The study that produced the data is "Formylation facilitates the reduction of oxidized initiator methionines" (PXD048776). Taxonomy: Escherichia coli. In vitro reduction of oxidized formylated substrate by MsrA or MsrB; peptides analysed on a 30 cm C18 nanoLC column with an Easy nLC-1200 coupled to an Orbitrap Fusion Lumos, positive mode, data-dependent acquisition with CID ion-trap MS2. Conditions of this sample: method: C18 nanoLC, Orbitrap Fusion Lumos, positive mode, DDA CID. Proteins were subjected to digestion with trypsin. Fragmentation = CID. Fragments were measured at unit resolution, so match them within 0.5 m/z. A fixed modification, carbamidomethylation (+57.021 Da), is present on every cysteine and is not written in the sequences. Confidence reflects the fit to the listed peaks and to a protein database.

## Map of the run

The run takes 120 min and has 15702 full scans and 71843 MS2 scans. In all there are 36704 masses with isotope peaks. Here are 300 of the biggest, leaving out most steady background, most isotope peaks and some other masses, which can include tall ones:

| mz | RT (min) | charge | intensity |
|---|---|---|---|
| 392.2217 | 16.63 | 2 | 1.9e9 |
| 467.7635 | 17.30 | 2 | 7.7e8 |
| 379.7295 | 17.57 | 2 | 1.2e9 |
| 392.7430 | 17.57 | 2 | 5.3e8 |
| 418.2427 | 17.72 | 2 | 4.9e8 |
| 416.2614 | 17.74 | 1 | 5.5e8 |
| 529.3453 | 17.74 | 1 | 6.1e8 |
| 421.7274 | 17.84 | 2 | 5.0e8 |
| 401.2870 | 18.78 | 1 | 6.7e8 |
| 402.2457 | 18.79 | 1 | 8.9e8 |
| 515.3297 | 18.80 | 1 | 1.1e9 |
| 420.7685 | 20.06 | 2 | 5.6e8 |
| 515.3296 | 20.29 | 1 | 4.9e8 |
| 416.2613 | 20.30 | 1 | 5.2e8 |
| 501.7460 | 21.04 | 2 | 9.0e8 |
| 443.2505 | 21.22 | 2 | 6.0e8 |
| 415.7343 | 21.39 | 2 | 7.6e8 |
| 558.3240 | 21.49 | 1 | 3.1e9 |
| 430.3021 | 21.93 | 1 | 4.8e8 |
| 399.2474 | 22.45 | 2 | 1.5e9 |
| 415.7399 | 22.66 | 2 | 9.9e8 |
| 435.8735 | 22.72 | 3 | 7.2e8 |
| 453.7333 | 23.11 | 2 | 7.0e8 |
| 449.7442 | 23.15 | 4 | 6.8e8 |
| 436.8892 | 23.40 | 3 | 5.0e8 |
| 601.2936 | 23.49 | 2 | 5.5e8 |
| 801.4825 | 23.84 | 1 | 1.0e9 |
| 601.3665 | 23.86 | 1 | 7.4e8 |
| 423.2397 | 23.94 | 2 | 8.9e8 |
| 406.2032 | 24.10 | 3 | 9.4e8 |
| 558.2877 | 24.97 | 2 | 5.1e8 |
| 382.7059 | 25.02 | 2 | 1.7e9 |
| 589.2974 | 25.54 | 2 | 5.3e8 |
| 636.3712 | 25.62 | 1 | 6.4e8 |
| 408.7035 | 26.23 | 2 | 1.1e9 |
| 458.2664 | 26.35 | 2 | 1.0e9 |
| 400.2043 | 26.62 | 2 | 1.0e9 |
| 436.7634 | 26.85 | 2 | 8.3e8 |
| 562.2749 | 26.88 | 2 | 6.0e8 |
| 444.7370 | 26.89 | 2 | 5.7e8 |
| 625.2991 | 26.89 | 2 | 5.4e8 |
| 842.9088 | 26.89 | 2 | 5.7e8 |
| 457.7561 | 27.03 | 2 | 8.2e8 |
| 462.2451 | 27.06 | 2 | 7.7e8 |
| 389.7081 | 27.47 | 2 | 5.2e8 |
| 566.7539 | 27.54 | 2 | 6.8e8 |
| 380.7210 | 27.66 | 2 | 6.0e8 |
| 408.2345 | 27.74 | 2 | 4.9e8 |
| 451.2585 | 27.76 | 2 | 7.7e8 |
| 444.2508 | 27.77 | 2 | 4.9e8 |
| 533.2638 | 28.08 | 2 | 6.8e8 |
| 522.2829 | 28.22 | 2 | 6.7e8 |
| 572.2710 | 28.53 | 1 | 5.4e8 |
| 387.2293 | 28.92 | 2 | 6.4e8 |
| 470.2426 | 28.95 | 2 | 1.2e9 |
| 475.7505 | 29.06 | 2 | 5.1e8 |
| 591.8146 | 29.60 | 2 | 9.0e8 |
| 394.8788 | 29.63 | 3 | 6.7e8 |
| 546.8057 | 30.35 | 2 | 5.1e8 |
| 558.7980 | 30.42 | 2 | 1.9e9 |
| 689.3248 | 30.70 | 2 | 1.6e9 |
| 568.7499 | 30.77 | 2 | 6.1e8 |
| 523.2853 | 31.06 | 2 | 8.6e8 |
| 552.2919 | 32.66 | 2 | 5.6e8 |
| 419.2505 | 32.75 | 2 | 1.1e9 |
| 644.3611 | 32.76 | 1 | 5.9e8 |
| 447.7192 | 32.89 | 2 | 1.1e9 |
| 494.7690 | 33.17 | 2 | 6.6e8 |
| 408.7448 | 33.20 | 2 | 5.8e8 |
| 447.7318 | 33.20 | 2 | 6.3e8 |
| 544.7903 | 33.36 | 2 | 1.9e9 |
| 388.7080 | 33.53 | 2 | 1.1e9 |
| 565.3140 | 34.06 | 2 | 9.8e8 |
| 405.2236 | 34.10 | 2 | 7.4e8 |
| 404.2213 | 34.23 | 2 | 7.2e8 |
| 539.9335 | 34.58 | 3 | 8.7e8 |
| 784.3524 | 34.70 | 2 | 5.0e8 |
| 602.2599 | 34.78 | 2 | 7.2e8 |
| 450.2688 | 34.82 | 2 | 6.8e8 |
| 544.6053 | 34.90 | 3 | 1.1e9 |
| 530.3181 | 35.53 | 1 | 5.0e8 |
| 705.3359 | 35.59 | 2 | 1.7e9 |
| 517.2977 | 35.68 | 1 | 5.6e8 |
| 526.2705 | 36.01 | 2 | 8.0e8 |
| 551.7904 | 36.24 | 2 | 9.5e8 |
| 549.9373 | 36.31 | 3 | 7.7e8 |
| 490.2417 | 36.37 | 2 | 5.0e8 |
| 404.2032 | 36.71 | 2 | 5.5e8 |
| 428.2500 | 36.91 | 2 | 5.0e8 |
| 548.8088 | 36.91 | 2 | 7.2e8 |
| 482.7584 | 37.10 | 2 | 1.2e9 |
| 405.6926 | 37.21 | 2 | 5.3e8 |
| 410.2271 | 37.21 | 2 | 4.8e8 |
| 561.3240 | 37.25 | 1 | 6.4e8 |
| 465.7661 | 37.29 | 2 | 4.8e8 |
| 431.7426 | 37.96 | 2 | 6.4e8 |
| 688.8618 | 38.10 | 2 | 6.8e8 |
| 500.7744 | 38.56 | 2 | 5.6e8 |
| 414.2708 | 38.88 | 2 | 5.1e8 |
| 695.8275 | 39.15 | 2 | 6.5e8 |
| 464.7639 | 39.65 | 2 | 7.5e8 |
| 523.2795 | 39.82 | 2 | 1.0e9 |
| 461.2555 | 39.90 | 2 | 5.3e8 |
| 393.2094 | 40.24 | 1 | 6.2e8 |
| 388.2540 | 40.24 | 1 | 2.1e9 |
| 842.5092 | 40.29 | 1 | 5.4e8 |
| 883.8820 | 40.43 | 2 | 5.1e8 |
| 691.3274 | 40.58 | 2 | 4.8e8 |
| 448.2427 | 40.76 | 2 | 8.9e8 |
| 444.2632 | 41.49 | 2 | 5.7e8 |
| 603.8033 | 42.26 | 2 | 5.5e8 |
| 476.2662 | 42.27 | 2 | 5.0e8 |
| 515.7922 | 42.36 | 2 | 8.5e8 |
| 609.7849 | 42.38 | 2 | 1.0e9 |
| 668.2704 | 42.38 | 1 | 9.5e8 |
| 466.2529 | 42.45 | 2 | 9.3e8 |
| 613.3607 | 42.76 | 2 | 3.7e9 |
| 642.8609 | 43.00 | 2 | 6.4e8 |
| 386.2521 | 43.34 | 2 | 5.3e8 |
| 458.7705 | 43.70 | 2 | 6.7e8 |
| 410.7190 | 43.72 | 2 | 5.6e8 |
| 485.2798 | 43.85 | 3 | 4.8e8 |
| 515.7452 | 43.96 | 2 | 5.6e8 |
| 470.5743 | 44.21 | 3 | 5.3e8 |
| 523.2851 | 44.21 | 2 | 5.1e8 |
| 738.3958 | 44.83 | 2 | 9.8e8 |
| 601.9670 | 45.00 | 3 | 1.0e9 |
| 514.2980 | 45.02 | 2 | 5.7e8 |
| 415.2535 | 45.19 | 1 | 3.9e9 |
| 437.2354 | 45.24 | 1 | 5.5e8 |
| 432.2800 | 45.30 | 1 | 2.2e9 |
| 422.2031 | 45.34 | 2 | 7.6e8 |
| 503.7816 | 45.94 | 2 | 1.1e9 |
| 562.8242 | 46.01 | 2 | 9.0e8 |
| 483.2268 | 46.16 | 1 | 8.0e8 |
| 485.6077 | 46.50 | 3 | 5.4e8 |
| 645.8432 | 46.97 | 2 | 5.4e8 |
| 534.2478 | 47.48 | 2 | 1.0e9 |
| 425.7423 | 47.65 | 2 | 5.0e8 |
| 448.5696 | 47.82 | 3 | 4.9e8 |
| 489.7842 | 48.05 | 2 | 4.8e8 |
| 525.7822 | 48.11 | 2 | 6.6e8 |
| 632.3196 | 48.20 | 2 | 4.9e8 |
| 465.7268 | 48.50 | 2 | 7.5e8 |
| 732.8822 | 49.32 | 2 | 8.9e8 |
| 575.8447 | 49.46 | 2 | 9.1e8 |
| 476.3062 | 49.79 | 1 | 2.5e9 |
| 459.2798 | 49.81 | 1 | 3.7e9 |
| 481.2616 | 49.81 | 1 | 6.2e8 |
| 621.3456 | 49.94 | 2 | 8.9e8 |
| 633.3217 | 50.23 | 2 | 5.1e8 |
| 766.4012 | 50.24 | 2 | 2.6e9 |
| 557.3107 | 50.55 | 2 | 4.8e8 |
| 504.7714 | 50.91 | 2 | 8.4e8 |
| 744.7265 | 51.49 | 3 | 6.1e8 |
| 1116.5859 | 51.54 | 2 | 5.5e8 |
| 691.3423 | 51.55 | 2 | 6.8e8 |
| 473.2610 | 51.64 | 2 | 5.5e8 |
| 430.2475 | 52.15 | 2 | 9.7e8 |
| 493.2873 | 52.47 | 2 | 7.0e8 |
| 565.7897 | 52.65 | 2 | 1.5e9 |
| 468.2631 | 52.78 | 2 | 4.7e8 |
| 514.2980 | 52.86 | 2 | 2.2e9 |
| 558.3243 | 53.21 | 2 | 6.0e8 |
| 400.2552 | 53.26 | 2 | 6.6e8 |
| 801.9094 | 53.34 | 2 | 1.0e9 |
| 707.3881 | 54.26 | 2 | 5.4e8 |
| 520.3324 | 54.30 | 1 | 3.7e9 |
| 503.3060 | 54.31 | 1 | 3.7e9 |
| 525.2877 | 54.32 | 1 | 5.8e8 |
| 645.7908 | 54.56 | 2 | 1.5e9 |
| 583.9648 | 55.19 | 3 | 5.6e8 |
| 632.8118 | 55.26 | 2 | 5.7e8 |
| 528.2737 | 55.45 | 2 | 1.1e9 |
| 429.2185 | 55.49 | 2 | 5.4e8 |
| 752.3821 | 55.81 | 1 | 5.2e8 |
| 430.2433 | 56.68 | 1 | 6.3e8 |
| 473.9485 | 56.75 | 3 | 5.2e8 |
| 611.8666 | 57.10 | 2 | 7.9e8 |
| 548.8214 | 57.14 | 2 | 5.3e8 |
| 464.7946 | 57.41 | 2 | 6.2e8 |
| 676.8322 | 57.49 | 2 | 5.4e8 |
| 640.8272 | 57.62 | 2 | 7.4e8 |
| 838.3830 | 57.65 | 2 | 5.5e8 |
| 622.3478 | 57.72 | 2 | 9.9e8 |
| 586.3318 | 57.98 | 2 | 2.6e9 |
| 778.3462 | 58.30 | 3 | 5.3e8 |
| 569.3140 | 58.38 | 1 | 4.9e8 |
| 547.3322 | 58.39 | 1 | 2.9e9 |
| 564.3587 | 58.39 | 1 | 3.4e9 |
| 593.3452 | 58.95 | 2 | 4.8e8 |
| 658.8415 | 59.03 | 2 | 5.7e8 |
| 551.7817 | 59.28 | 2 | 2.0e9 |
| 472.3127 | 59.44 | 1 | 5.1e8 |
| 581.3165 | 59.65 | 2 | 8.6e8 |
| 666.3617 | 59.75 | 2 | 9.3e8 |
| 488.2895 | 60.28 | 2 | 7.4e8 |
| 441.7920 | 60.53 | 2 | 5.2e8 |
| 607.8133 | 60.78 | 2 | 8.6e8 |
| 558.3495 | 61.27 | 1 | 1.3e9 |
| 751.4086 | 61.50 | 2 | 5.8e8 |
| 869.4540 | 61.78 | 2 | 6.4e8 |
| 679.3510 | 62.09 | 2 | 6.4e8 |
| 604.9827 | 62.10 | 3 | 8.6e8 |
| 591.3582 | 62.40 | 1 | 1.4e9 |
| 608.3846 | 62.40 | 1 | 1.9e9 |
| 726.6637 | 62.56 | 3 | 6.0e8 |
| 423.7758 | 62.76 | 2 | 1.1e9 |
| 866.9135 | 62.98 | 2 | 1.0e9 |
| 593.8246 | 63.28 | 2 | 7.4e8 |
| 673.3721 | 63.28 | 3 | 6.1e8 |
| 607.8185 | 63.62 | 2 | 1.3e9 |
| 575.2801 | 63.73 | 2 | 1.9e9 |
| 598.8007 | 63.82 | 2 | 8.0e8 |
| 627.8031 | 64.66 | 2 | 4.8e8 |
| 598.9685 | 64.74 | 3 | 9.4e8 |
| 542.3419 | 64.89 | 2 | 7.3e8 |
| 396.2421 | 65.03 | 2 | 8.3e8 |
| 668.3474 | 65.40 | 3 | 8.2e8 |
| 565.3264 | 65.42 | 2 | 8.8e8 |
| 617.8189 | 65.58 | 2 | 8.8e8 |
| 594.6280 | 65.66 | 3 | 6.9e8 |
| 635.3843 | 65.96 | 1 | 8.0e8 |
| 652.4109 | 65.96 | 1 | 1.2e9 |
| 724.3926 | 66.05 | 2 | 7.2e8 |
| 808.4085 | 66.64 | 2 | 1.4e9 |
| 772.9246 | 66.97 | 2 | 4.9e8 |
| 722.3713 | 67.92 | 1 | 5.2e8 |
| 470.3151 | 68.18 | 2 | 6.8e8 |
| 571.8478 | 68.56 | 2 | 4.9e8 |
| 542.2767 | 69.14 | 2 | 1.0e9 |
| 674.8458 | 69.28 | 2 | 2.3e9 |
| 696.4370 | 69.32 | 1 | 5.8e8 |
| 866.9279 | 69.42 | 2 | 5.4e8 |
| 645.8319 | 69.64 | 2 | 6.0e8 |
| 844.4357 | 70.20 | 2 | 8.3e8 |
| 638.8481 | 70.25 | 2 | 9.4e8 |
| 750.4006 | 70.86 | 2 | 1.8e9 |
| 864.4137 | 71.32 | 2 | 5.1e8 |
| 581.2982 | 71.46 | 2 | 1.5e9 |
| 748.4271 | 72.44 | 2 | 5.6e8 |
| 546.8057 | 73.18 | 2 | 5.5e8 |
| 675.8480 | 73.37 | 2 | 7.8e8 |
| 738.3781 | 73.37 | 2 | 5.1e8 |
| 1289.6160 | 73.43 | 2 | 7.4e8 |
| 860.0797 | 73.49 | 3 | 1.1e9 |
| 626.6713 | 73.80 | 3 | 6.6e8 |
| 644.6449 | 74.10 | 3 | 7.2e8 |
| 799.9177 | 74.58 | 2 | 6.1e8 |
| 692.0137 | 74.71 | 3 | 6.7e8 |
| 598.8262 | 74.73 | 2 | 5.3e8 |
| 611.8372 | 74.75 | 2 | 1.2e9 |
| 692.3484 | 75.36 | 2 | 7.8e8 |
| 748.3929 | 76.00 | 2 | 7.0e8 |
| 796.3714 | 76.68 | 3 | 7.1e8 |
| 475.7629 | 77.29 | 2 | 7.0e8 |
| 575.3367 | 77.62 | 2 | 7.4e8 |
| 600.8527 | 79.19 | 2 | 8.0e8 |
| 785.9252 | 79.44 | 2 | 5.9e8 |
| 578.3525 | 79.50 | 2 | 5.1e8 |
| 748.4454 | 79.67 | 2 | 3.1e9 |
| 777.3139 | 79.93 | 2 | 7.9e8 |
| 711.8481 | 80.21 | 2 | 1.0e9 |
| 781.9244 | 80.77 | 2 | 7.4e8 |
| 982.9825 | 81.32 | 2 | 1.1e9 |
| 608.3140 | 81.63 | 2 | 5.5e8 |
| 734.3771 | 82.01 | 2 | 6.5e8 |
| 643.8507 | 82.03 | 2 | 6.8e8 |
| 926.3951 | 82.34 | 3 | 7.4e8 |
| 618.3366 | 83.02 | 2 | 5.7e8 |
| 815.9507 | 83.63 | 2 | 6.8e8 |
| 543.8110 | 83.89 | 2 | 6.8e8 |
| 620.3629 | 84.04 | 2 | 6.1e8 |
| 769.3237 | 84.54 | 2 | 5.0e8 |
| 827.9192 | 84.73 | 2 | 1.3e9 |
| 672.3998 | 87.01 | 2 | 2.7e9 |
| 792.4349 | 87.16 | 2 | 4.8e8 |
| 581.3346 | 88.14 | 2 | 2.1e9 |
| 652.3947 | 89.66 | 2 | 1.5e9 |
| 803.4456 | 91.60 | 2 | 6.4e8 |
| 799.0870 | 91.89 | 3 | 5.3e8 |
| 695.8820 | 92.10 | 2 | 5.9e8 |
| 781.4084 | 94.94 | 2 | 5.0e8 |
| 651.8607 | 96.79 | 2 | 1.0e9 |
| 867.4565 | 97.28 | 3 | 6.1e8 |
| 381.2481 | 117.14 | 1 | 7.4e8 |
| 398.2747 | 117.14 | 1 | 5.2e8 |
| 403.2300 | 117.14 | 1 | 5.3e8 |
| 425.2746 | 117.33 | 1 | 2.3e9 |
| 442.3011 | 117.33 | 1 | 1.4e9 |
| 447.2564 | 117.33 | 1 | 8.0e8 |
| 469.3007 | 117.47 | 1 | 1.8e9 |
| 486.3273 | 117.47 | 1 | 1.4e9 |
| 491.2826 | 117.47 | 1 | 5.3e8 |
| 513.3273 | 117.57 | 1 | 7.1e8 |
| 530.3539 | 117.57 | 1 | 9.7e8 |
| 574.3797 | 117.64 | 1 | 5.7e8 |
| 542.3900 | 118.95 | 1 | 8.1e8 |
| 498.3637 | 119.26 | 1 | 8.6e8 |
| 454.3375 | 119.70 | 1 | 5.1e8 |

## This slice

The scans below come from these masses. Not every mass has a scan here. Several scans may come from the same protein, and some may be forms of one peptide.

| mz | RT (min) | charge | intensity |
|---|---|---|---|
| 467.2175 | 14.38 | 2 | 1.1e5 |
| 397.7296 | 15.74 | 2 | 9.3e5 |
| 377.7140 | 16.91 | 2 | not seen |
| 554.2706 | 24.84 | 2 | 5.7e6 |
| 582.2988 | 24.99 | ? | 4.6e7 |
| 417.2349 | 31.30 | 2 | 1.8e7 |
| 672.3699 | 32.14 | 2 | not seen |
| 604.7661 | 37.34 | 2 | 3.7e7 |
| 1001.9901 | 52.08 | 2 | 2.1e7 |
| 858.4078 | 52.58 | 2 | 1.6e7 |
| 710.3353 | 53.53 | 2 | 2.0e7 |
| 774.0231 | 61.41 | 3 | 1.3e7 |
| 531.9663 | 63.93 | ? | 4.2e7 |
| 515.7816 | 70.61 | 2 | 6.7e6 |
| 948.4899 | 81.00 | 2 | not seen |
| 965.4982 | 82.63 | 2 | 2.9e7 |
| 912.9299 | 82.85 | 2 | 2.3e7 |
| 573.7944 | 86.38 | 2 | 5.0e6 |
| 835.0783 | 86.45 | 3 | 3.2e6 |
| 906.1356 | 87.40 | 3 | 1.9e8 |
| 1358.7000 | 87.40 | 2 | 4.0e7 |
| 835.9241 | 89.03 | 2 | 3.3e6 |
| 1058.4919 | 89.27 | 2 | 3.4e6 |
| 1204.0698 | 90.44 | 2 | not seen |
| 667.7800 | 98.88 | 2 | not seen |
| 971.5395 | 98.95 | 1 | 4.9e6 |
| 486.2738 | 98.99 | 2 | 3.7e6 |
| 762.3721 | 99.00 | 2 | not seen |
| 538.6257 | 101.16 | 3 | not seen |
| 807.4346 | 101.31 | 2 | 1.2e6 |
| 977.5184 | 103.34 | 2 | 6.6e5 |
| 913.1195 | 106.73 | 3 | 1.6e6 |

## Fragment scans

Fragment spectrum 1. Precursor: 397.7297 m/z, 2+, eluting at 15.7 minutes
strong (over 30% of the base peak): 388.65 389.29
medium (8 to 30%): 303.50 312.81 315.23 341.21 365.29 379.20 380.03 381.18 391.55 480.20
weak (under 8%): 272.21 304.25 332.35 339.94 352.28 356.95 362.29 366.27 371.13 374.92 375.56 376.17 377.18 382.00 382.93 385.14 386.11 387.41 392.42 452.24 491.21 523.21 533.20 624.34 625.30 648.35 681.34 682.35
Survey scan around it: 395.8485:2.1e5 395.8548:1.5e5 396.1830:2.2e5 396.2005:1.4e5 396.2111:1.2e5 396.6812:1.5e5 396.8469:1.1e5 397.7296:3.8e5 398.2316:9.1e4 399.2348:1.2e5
Proposed peptide: LGTAHPAK, 0.99
Peaks accounted for: b3 (272.21), y6 2+ (312.81), y3 (315.23), y7 2+ (341.21), precursor-H2O 2+ (388.65), b5 (480.20), y5 (523.21), y6 (624.34), y6 isotope (625.30), b7 (648.35), y7 (681.34), y7 isotope (682.35)

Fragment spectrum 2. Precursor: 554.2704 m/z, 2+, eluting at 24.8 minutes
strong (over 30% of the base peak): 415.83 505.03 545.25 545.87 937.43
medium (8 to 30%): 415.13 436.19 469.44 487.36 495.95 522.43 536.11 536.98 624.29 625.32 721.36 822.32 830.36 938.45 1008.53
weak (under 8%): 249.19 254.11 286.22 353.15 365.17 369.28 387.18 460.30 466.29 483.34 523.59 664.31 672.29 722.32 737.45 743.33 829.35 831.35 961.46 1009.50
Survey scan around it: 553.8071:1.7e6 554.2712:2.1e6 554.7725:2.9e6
Proposed peptide: VADTGDIAAM(+15.99)K, 0.99
Peaks accounted for: b3 (286.22), y3 (365.17), b4-H2O (369.28), b4 (387.18), y4 (436.19), y9-H2O 2+ (460.30), y9 2+ (469.44), y10-H2O 2+ (495.95), y10 2+ (505.03), precursor-H2O 2+ (545.25), y6 (664.31), b7 (672.29), y7 (721.36), y7 isotope (722.32), b8 (743.33), y8 (822.32), y9 (937.43), y9 isotope (938.45), b10 (961.46), y10 (1008.53), y10 isotope (1009.50)

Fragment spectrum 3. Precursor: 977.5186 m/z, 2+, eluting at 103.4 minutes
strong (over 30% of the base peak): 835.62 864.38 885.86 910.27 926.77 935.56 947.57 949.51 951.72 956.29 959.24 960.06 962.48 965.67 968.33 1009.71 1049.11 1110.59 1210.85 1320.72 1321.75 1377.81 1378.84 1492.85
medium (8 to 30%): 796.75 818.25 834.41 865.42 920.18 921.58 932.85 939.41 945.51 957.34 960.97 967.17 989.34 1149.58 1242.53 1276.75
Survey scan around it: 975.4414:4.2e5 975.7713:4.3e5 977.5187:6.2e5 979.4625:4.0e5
Proposed peptide: VQAYDGPIYIADAALFVK, 0.90
Peaks accounted for: y8 (834.41), y9 (947.57), precursor-H2O 2+ (968.33), y10 (1110.59), y12 (1320.72), y12 isotope (1321.75), y13 (1377.81), y13 isotope (1378.84), y14 (1492.85)

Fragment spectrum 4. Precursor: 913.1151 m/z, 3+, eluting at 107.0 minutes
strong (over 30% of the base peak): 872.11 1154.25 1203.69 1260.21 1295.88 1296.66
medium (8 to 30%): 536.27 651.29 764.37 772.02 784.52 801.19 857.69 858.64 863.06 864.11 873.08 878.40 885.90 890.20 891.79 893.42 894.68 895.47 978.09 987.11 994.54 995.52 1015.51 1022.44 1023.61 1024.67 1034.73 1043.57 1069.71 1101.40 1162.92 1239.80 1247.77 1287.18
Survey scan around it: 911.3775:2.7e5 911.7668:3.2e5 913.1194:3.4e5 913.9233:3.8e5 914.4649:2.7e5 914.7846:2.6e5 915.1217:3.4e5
Proposed peptide: NQGLFFPHDLPEFSLTEIDEM(+15.99)LK picked at isotope +1, 0.99
Peaks accounted for: y4 (536.27), y5 (651.29), y6 (764.37), b13 2+ (772.02), y13 2+ (784.52), b15-H2O 2+ (863.06), b15 2+ (872.11), y7 (893.42), b17-H2O 2+ (978.09), b17 2+ (987.11), y8 (994.54), y17 2+ (1015.51), b18-H2O 2+ (1034.73), b18 2+ (1043.57), b19 2+ (1101.40), y19 2+ (1162.92), y21 2+ (1247.77), b22 2+ (1295.88)

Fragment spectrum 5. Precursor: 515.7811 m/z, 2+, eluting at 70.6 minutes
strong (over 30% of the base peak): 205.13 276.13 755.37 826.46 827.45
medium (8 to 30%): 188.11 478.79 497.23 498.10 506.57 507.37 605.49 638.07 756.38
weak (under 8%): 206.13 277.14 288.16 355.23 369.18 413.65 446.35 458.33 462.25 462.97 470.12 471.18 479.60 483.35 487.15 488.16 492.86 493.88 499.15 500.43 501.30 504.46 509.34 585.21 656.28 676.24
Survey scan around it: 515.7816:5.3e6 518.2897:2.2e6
Proposed peptide: KLIDDAVAW, 0.99
Peaks accounted for: y1 (205.13), y2 (276.13), b3 (355.23), y4 (446.35), precursor-H2O 2+ (506.57), b5 (585.21), b6 (656.28), y6 (676.24), b7 (755.37), b7 isotope (756.38), b8 (826.46), b8 isotope (827.45)

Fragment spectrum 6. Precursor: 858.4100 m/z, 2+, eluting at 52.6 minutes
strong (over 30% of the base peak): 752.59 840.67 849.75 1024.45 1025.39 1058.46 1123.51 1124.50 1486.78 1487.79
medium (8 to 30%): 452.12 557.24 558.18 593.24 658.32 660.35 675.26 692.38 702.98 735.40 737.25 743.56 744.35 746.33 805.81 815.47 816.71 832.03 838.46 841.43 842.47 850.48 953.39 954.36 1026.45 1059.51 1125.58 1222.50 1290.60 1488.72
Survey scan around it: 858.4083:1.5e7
Proposed peptide: QYTTVVADTGDIAAM(+31.99)K, 0.40
Peaks accounted for: y4 (452.12), b5 (593.24), b6-NH3 (675.26), b6 (692.38), a7 (735.40), y7 (737.25), b7-NH3 (746.33), y8 (838.46), precursor-H2O 2+ (849.75), y9 (953.39), y9 isotope (954.36), y10 (1024.45), y10 isotope (1025.39), y11 (1123.51), y11 isotope (1124.50), y12 (1222.50)

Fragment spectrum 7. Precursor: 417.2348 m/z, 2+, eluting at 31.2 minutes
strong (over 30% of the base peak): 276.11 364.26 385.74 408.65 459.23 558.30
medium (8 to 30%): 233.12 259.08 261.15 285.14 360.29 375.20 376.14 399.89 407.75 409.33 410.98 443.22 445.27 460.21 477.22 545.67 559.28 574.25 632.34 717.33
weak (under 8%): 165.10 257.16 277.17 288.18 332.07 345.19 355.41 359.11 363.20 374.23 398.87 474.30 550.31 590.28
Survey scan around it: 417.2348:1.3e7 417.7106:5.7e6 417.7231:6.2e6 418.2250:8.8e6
Proposed peptide: FQVVQGR, 0.90
Peaks accounted for: b2-NH3 (259.08), b2 (276.11), y3 (360.29), b3 (375.20), precursor-H2O 2+ (408.65), y4 (459.23), y4 isotope (460.21), b4 (474.30), y5 (558.30), y5 isotope (559.28)

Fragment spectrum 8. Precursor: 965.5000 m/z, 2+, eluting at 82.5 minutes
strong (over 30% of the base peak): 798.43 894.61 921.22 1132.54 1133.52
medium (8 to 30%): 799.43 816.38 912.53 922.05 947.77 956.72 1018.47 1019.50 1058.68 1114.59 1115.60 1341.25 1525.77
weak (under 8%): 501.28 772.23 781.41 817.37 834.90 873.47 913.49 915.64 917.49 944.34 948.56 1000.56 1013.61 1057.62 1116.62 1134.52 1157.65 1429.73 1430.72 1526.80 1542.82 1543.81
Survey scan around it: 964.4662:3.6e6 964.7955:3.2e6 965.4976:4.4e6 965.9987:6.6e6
Proposed peptide: LYQPQDATTNPSLILNAA, 0.90
Peaks accounted for: y5 (501.28), y8-NH3 (781.41), y8 (798.43), b7 (816.38), b7 isotope (817.37), y9 (912.53), y9 isotope (913.49), b8 (917.49), precursor-H2O 2+ (956.72), b9-H2O (1000.56), y10 (1013.61), b9 (1018.47), b9 isotope (1019.50), y11 (1114.59), y11 isotope (1115.60), b10 (1132.54), b10 isotope (1133.52), b13 (1429.73), b13 isotope (1430.72), y15 (1525.77), y15 isotope (1526.80), b14 (1542.82), b14 isotope (1543.81)

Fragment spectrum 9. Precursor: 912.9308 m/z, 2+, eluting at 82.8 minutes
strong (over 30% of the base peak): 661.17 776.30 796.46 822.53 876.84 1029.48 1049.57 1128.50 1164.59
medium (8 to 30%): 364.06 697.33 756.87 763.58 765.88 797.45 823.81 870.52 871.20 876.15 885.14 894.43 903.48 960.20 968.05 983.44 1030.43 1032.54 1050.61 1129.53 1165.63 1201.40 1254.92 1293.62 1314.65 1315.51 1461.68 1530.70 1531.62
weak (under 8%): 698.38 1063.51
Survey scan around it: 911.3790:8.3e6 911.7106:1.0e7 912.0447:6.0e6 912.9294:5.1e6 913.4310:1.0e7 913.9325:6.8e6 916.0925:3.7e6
Proposed peptide: EYAPAEDPGVVSVSEIY, 0.99
Peaks accounted for: b3 (364.06), b6 (661.17), y6 (697.33), y6 isotope (698.38), b7 (776.30), y7 (796.46), y7 isotope (797.45), b10 (1029.48), b10 isotope (1030.43), y10 (1049.57), y10 isotope (1050.61), b11 (1128.50), b11 isotope (1129.53), y11 (1164.59), y11 isotope (1165.63), y12 (1293.62), b13 (1314.65), b13 isotope (1315.51), y14 (1461.68), b15 (1530.70), b15 isotope (1531.62)

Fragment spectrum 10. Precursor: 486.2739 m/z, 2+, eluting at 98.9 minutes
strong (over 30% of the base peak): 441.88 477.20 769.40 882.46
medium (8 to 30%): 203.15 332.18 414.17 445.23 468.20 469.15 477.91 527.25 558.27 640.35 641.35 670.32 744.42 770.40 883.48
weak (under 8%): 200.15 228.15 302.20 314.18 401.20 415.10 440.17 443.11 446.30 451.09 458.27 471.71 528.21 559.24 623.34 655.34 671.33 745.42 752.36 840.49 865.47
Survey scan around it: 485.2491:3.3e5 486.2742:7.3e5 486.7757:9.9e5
Proposed peptide: NIGEILELA, 0.99
Peaks accounted for: a2 (200.15), y2 (203.15), b2 (228.15), y3-H2O (314.18), y3 (332.18), b4 (414.17), y4 (445.23), y4 isotope (446.30), precursor-H2O 2+ (477.20), b5 (527.25), b5 isotope (528.21), y5 (558.27), y5 isotope (559.24), b6-NH3 (623.34), b6 (640.35), b6 isotope (641.35), y7 (744.42), y7 isotope (745.42), b7-NH3 (752.36), b7 (769.40), b7 isotope (770.40), b8-NH3 (865.47), b8 (882.46), b8 isotope (883.48)

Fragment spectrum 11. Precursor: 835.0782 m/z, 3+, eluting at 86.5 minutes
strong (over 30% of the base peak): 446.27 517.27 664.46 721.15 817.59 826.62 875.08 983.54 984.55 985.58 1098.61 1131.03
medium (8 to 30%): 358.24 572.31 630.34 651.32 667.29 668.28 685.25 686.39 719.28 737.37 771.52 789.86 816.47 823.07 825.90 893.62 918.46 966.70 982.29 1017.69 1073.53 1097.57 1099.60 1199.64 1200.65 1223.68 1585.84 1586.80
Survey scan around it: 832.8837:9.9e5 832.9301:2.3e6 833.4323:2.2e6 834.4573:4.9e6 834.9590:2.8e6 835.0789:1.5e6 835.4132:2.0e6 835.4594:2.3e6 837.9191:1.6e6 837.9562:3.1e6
Proposed peptide: ELNLADSSLSEEALIQAM(+15.99)VDNPK, 0.90
Peaks accounted for: y3 (358.24), y5 (572.31), y6 (719.28), y8 (918.46), b18 2+ (966.70), y18 2+ (982.29), y19 2+ (1017.69), b20 2+ (1073.53), y21 2+ or b21 2+ (1131.03), b15 (1585.84), b15 isotope (1586.80)

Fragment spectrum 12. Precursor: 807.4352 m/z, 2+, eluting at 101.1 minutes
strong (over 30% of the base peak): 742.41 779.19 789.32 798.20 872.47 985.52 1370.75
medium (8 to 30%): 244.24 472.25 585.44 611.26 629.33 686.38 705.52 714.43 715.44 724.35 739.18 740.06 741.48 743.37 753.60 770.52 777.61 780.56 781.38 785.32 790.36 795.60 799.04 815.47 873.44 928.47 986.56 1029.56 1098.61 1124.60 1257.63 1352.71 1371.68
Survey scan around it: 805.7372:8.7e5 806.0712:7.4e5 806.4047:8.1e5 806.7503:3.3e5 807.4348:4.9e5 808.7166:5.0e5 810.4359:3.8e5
Proposed peptide: ESVEAILGETLDLPK, 0.99
Peaks accounted for: y2 (244.24), y4 (472.25), y5 (585.44), b6-H2O (611.26), b6 (629.33), y6 (686.38), a7 (714.43), b7-H2O (724.35), b7 (742.41), b7 isotope (743.37), precursor-H2O 2+ (798.20), y7 (815.47), y8 (872.47), y8 isotope (873.44), b9 (928.47), y9 (985.52), y9 isotope (986.56), b10 (1029.56), y10 (1098.61), b11-H2O (1124.60), b12 (1257.63), b13-H2O (1352.71), b13 (1370.75), b13 isotope (1371.68)

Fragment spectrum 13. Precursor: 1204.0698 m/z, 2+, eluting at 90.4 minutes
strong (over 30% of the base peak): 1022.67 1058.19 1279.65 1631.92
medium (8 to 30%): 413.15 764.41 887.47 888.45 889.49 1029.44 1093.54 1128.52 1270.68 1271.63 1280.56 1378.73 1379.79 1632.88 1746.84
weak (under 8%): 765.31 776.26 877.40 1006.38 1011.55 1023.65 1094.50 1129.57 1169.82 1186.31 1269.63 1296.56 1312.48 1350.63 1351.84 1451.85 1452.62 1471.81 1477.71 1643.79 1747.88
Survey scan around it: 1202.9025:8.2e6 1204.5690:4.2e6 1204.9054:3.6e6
Against scan 9, the neutral mass is about 582.28 Da heavier. Recurring here: that scan's b7, b10 and b11. Shifted by that mass: scan 9's y6 to 1279.65 (y10 here), y7 to 1378.73 (y11 here), y10 to 1631.92 (y14 here), y11 to 1746.84 (y15 here).
Proposed peptide: EYAPAEDPGVVSVSEIYQYYK, 0.99
Peaks accounted for: y5 (764.41), y5 isotope (765.31), b7 (776.26), y6 (877.40), y7 (1006.38), b10-H2O (1011.55), y18 2+ (1022.67), b10 (1029.44), y19 2+ (1058.19), y8 (1093.54), y8 isotope (1094.50), b11 (1128.52), b11 isotope (1129.57), y10 (1279.65), y10 isotope (1280.56), b13-H2O (1296.56), y11 (1378.73), y11 isotope (1379.79), y12 (1477.71), y14 (1631.92), y14 isotope (1632.88), b16 (1643.79), y15 (1746.84), y15 isotope (1747.88)

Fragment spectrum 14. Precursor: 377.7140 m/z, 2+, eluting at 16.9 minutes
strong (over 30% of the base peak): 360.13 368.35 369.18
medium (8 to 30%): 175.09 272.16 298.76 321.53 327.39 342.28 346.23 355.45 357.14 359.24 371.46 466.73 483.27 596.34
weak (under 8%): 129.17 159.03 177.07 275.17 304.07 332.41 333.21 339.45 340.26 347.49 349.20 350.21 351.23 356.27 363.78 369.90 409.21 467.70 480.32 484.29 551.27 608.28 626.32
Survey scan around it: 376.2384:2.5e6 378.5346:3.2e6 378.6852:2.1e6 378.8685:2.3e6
Proposed peptide: TGLHAAGK, 0.99
Peaks accounted for: y1-H2O (129.17), b2 (159.03), b3 (272.16), y3 (275.17), y6 2+ (298.76), y7 2+ (327.39), y4 (346.23), precursor-H2O 2+ (368.35), b4 (409.21), b5 (480.32), y5 (483.27), y5 isotope (484.29), b6 (551.27), y6 (596.34), b7 (608.28)

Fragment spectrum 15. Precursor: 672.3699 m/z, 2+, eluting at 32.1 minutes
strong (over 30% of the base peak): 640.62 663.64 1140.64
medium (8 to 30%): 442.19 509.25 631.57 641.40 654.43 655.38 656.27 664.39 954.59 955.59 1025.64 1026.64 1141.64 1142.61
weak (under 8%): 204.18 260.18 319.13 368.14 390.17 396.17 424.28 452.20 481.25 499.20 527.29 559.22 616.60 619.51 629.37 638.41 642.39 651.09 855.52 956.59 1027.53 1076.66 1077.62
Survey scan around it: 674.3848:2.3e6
Proposed peptide: LM(+15.99)ERPIVVAN(+0.98)GK, 0.50
Peaks accounted for: y2 (204.18), y3 (319.13), precursor-H2O 2+ (663.64), b7 (855.52), y9 or b8 (954.59), b9 (1025.64), b10 (1140.64), b10 isotope (1141.64)

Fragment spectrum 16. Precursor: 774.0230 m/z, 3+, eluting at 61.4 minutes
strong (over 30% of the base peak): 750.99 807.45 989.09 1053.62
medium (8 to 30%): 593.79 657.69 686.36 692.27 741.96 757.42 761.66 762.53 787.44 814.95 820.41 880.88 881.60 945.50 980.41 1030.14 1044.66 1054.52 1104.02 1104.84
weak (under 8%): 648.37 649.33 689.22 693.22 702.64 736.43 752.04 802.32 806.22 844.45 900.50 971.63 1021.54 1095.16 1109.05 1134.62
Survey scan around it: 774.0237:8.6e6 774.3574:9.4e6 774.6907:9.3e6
Proposed peptide: ITESEFLWQHNQDPM(+31.99)AVDK, 0.85
Peaks accounted for: y10 2+ (593.79), y11 2+ (657.69), b6-H2O (689.22), y6 (692.27), y6 isotope (693.22), y12-H2O 2+ (741.96), y12 2+ (750.99), b12 2+ (757.42), b7-H2O (802.32), y7 or y13 2+ (807.45), b13 2+ (814.95), b7 (820.41), y14 2+ (880.88), y16 2+ (989.09), b17 2+ (1030.14), y17-H2O 2+ (1044.66), y17 2+ (1053.62), y18-H2O 2+ (1095.16), y18 2+ (1104.02), b9 (1134.62)

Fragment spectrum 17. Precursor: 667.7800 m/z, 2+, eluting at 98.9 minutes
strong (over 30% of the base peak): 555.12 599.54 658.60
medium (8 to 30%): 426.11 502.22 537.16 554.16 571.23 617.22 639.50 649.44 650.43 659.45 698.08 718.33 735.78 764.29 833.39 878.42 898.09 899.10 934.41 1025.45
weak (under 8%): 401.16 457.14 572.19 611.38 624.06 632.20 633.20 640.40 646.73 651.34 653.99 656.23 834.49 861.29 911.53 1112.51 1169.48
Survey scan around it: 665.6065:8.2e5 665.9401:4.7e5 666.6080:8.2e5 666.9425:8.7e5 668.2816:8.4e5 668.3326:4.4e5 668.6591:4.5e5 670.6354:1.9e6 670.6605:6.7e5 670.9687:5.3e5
Proposed peptide: DGEVTDFNFSGF, 0.99
Peaks accounted for: b4 (401.16), y4 (457.14), b5 (502.22), y5-NH3 (554.16), y5 (571.23), y5 isotope (572.19), b6 (617.22), precursor-H2O 2+ (658.60), y6 (718.33), b7 (764.29), y7 (833.39), y7 isotope (834.49), b8-NH3 (861.29), b8 (878.42), y8 (934.41), b9 (1025.45), b10 (1112.51), b11 (1169.48)

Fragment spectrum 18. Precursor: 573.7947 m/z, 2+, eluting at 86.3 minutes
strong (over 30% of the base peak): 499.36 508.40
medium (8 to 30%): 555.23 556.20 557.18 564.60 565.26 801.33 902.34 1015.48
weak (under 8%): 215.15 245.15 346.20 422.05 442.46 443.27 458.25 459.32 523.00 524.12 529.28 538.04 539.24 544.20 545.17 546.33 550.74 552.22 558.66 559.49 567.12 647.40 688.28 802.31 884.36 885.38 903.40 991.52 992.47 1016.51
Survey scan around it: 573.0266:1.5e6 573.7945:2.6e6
Proposed peptide: EGINCNLTLL, 0.90
Peaks accounted for: y2 (245.15), y3 (346.20), y4 (459.32), y5-H2O (555.23), b5-H2O (556.20), precursor-H2O 2+ (564.60), b6 (688.28), b7 (801.33), b7 isotope (802.31), b8-H2O (884.36), b8 (902.34), b8 isotope (903.40), b9 (1015.48), b9 isotope (1016.51)

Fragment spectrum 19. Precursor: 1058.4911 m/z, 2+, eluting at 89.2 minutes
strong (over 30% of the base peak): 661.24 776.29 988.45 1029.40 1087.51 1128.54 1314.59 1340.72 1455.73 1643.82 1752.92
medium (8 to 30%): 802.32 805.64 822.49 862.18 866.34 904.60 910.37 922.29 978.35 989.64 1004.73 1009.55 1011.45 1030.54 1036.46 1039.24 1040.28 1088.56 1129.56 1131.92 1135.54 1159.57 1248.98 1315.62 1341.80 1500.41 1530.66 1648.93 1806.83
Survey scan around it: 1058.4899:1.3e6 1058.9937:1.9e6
Against scan 9, this peptide measures about 291.12 Da heavier. Shared peaks include that scan's b6, b7, b10, b11, b13 and b15. Shifted by that mass: that scan's y6 to 988.45 (y8 here), y7 to 1087.51 (y9 here), y10 to 1340.72 (y12 here), y11 to 1455.73 (y13 here), y14 to 1752.92 (y16 here).
Proposed peptide: EYAPAEDPGVVSVSEIYQY, 0.99
Peaks accounted for: b6 (661.24), b7 (776.29), y6 (802.32), y8 (988.45), y8 isotope (989.64), b10-H2O (1011.45), b10 (1029.40), b10 isotope (1030.54), y9 (1087.51), y9 isotope (1088.56), b11 (1128.54), b11 isotope (1129.56), b13 (1314.59), b13 isotope (1315.62), y12 (1340.72), y12 isotope (1341.80), y13 (1455.73), b15 (1530.66), b16 (1643.82), y16 (1752.92), b17 (1806.83)

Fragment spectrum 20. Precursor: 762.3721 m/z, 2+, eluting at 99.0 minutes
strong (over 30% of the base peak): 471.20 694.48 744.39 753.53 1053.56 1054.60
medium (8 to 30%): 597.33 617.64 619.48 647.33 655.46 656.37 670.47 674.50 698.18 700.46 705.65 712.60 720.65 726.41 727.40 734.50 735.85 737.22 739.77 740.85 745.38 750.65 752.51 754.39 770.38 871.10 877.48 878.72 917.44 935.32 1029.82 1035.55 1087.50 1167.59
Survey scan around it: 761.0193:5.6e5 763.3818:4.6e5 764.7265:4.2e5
Proposed peptide: DQLNPGEYGLFLGT, 0.90
Peaks accounted for: b4 (471.20), a6 (597.33), precursor-H2O 2+ (753.53), y7 (770.38), b8 (917.44), y10-H2O (1035.55), y10 (1053.56), y10 isotope (1054.60), b10 (1087.50), y11 (1167.59)

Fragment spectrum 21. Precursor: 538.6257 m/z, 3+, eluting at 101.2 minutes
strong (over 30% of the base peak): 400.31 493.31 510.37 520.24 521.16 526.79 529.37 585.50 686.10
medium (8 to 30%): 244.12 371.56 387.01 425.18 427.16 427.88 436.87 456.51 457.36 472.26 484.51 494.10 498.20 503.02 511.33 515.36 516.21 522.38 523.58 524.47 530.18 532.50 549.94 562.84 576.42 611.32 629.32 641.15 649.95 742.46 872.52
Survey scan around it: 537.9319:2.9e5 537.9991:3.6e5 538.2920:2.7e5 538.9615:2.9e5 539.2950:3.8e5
The same neutral mass as scan 12, at another charge and at about the same time. Recurring here: that scan's b6, b7, y2, y4 and y8.
Proposed peptide: ESVEAILGETLDLPK, 0.99
Peaks accounted for: y2 (244.12), b8 2+ (400.31), b4-H2O (427.16), y8 2+ (436.87), y4 (472.26), y9 2+ (493.31), b5-H2O (498.20), b10 2+ (515.36), y10 2+ (549.94), b11-H2O 2+ (562.84), y11 2+ or y5 (585.50), b6-H2O (611.32), b6 (629.32), y12 2+ (649.95), b13 2+ (686.10), b7 (742.46), y8 (872.52)

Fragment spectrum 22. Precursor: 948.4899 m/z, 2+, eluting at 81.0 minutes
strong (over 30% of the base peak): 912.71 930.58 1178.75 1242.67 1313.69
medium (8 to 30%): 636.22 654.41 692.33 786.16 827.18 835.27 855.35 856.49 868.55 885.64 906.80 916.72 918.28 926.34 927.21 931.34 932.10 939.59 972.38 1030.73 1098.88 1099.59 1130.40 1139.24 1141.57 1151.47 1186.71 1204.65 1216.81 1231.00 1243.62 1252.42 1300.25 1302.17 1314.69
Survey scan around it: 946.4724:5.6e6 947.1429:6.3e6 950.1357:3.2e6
Proposed peptide: ELLAGVATNTAYLDGLM(+15.99)K, 0.90
Peaks accounted for: b7-H2O (636.22), b7 (654.41), y6 (692.33), y7 (855.35), y7 isotope (856.49), y8 (926.34), precursor-H2O 2+ (939.59), y10 (1141.57), b12-H2O (1186.71), b12 (1204.65), y11 (1242.67), y11 isotope (1243.62), y12 (1313.69), y12 isotope (1314.69)

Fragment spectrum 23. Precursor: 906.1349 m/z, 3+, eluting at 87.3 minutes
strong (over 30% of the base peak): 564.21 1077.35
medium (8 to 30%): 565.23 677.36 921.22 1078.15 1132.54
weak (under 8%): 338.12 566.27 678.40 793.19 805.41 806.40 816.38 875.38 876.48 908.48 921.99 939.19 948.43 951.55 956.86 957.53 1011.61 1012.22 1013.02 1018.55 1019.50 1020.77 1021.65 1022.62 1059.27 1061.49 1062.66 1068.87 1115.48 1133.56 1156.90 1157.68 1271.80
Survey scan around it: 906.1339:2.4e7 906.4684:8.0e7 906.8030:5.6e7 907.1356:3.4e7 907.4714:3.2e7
Relative to scan 8, this peptide measures about 786.40 Da heavier. Recurring here: scan 8's b7, b9 and b10.
Proposed peptide: LYQPQDATTNPSLILNAAQIPEYR, 0.90
Peaks accounted for: y2 (338.12), y4 (564.21), y4 isotope (565.23), y5 (677.36), y5 isotope (678.40), y14 2+ (793.19), y6 (805.41), y6 isotope (806.40), b7 (816.38), y7 (876.48), b17 2+ (921.22), b19-H2O 2+ (1011.61), b9 (1018.55), b9 isotope (1019.50), b19 2+ (1020.77), y9 (1061.49), y9 isotope (1062.66), b20 2+ (1077.35), b10 (1132.54), b10 isotope (1133.56)

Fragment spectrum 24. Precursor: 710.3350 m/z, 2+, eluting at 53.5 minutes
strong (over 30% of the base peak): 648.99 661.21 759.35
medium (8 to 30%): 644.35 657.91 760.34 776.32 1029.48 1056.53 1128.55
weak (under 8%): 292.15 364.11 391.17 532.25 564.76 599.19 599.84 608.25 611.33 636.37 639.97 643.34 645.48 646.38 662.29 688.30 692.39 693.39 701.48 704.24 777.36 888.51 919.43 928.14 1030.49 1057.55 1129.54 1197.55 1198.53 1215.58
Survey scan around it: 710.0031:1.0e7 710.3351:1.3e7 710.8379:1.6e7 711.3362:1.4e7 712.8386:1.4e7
Against scan 9, this peptide measures about 405.19 Da lighter. Shared peaks include scan 9's b3, b6, b7, b10 and b11. Shifted by that mass: that scan's y6 to 292.15 (y3 here), y7 to 391.17 (y4 here), y10 to 644.35 (y7 here), y11 to 759.35 (y8 here), y14 to 1056.53 (y11 here).
Proposed peptide: EYAPAEDPGVVSVS, 0.99
Peaks accounted for: y3 (292.15), b3 (364.11), y4 (391.17), b5 (532.25), b6-H2O (643.34), y7 (644.35), y7 isotope (645.48), b6 (661.21), b6 isotope (662.29), precursor-H2O 2+ (701.48), y8 (759.35), y8 isotope (760.34), b7 (776.32), b7 isotope (777.36), b10 (1029.48), b10 isotope (1030.49), y11 (1056.53), y11 isotope (1057.55), b11 (1128.55), b11 isotope (1129.54), b12-H2O (1197.55), b12 (1215.58)

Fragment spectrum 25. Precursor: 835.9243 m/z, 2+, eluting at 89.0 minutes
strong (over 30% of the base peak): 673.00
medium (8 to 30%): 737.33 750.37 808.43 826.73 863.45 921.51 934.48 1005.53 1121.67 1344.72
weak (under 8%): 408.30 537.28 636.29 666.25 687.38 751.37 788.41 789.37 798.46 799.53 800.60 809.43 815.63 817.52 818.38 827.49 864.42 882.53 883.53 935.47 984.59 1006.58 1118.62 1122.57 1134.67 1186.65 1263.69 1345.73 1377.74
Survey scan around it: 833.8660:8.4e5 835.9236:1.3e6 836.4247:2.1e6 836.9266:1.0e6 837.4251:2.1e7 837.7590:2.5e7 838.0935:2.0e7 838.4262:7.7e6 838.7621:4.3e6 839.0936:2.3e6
Proposed peptide: YYPELAALNVENFK, 0.99
Peaks accounted for: y3 (408.30), y4 (537.28), y5 (636.29), b5 (666.25), y12 2+ (673.00), b6 (737.33), y6 (750.37), y6 isotope (751.37), b7 (808.43), b7 isotope (809.43), precursor-H2O 2+ (826.73), y7 (863.45), y7 isotope (864.42), b8 (921.51), y8 (934.48), y8 isotope (935.47), y9 (1005.53), y9 isotope (1006.58), y10 (1118.62), b10 (1134.67), b11 (1263.69), y12 (1344.72), y12 isotope (1345.73), b12 (1377.74)

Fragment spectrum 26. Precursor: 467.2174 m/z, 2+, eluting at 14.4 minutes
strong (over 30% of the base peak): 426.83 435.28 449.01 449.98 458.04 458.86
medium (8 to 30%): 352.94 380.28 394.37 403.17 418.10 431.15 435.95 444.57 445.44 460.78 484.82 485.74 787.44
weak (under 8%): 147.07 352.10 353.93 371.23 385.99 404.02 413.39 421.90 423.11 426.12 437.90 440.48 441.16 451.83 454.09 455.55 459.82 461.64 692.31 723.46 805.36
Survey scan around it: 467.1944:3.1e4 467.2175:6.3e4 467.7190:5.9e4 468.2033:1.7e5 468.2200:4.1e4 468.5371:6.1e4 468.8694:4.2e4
Proposed peptide: KLM(+15.99)M(+15.99)NHQ, 0.90
Peaks accounted for: y1 (147.07), b3-H2O (371.23), y3-H2O (380.28), y6 2+ (403.17), precursor-H2O 2+ (458.04), y5 (692.31), b6 (787.44), y6 (805.36)

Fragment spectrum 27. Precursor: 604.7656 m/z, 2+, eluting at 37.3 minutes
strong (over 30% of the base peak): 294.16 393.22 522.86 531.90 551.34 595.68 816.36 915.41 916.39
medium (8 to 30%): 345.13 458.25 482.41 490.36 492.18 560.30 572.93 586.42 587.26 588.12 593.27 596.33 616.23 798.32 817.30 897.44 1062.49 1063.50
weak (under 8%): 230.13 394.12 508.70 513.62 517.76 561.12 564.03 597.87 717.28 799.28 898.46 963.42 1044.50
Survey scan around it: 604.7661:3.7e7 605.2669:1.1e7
Proposed peptide: EHGYETVVM(+15.99)GA, 0.99
Peaks accounted for: y3 (294.16), y4 (393.22), y4 isotope (394.12), b8 2+ (458.25), y5 (492.18), b9 2+ (531.90), b10 2+ (560.30), y6 (593.27), precursor-H2O 2+ (595.68), b5 (616.23), b6 (717.28), b7-H2O (798.32), b7-H2O isotope (799.28), b7 (816.36), b7 isotope (817.30), b8-H2O (897.44), b8-H2O isotope (898.46), b8 (915.41), b8 isotope (916.39), b9-H2O (1044.50), b9 (1062.49), b9 isotope (1063.50)

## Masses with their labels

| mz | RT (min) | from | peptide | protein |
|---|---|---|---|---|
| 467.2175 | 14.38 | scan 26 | KLM(+15.99)M(+15.99)NHQ | thrC |
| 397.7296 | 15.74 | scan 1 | LGTAHPAK | thrC |
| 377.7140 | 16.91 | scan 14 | TGLHAAGK | fruK |
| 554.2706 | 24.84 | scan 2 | VADTGDIAAM(+15.99)K | talB |
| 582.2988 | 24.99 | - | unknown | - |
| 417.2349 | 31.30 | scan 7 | FQVVQGR | fruK |
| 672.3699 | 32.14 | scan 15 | LM(+15.99)ERPIVVAN(+0.98)GK (only a guess) | yfgD, if the peptide is right |
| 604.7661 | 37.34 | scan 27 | EHGYETVVM(+15.99)GA | talB |
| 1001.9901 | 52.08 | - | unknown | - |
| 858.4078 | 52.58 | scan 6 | QYTTVVADTGDIAAM(+31.99)K (only a guess) | talB, if the peptide is right |
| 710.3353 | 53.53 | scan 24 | EYAPAEDPGVVSVS | talB |
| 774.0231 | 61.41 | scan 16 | ITESEFLWQHNQDPM(+31.99)AVDK | talB |
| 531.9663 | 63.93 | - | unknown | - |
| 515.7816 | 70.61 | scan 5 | KLIDDAVAW | talB |
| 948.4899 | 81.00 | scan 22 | ELLAGVATNTAYLDGLM(+15.99)K | nusB |
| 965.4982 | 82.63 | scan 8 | LYQPQDATTNPSLILNAA | talB |
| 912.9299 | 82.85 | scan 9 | EYAPAEDPGVVSVSEIY | talB |
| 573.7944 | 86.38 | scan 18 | EGINCNLTLL | talB (or a close relative) |
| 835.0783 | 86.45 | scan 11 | ELNLADSSLSEEALIQAM(+15.99)VDNPK | yfgD |
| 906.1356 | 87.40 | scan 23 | LYQPQDATTNPSLILNAAQIPEYR | talB |
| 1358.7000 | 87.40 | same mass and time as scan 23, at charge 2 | LYQPQDATTNPSLILNAAQIPEYR | talB |
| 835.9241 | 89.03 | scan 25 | YYPELAALNVENFK | tolC |
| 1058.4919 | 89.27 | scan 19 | EYAPAEDPGVVSVSEIYQY | talB |
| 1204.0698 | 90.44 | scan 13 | EYAPAEDPGVVSVSEIYQYYK | talB |
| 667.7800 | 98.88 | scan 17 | DGEVTDFNFSGF | fruK |
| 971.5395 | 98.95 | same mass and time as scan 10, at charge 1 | NIGEILELA | talB |
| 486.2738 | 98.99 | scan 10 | NIGEILELA | talB |
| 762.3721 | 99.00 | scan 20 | DQLNPGEYGLFLGT | thrC |
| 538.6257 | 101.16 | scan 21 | ESVEAILGETLDLPK | thrC |
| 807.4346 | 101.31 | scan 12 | ESVEAILGETLDLPK | thrC |
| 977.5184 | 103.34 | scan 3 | VQAYDGPIYIADAALFVK | ydcS |
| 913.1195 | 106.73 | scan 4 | NQGLFFPHDLPEFSLTEIDEM(+15.99)LK picked at isotope +1 | thrC |

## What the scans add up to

- Scans 1, 4, 12, 20, 21 and 26: 5 peptides of Threonine synthase (thrC, P00934). These scans cover residues 26-48, 363-381, 384-398 and 422-428 of its 428 residues.
- Scans 2, 5, 8, 9, 10, 13, 16, 18, 19, 23, 24 and 27: 12 peptides of Transaldolase B (talB, P0A871). These scans cover residues 15-58, 149-158, 194-225, 229-237 and 276-294 of its 317 residues. 1 of the peptides could also come from a close relative. Scan 6 may belong here too.
- Scans 7, 14 and 17: 3 peptides of 1-phosphofructokinase (fruK, P0AEX1). These scans cover residues 34-41, 83-89 and 100-111 of its 312 residues.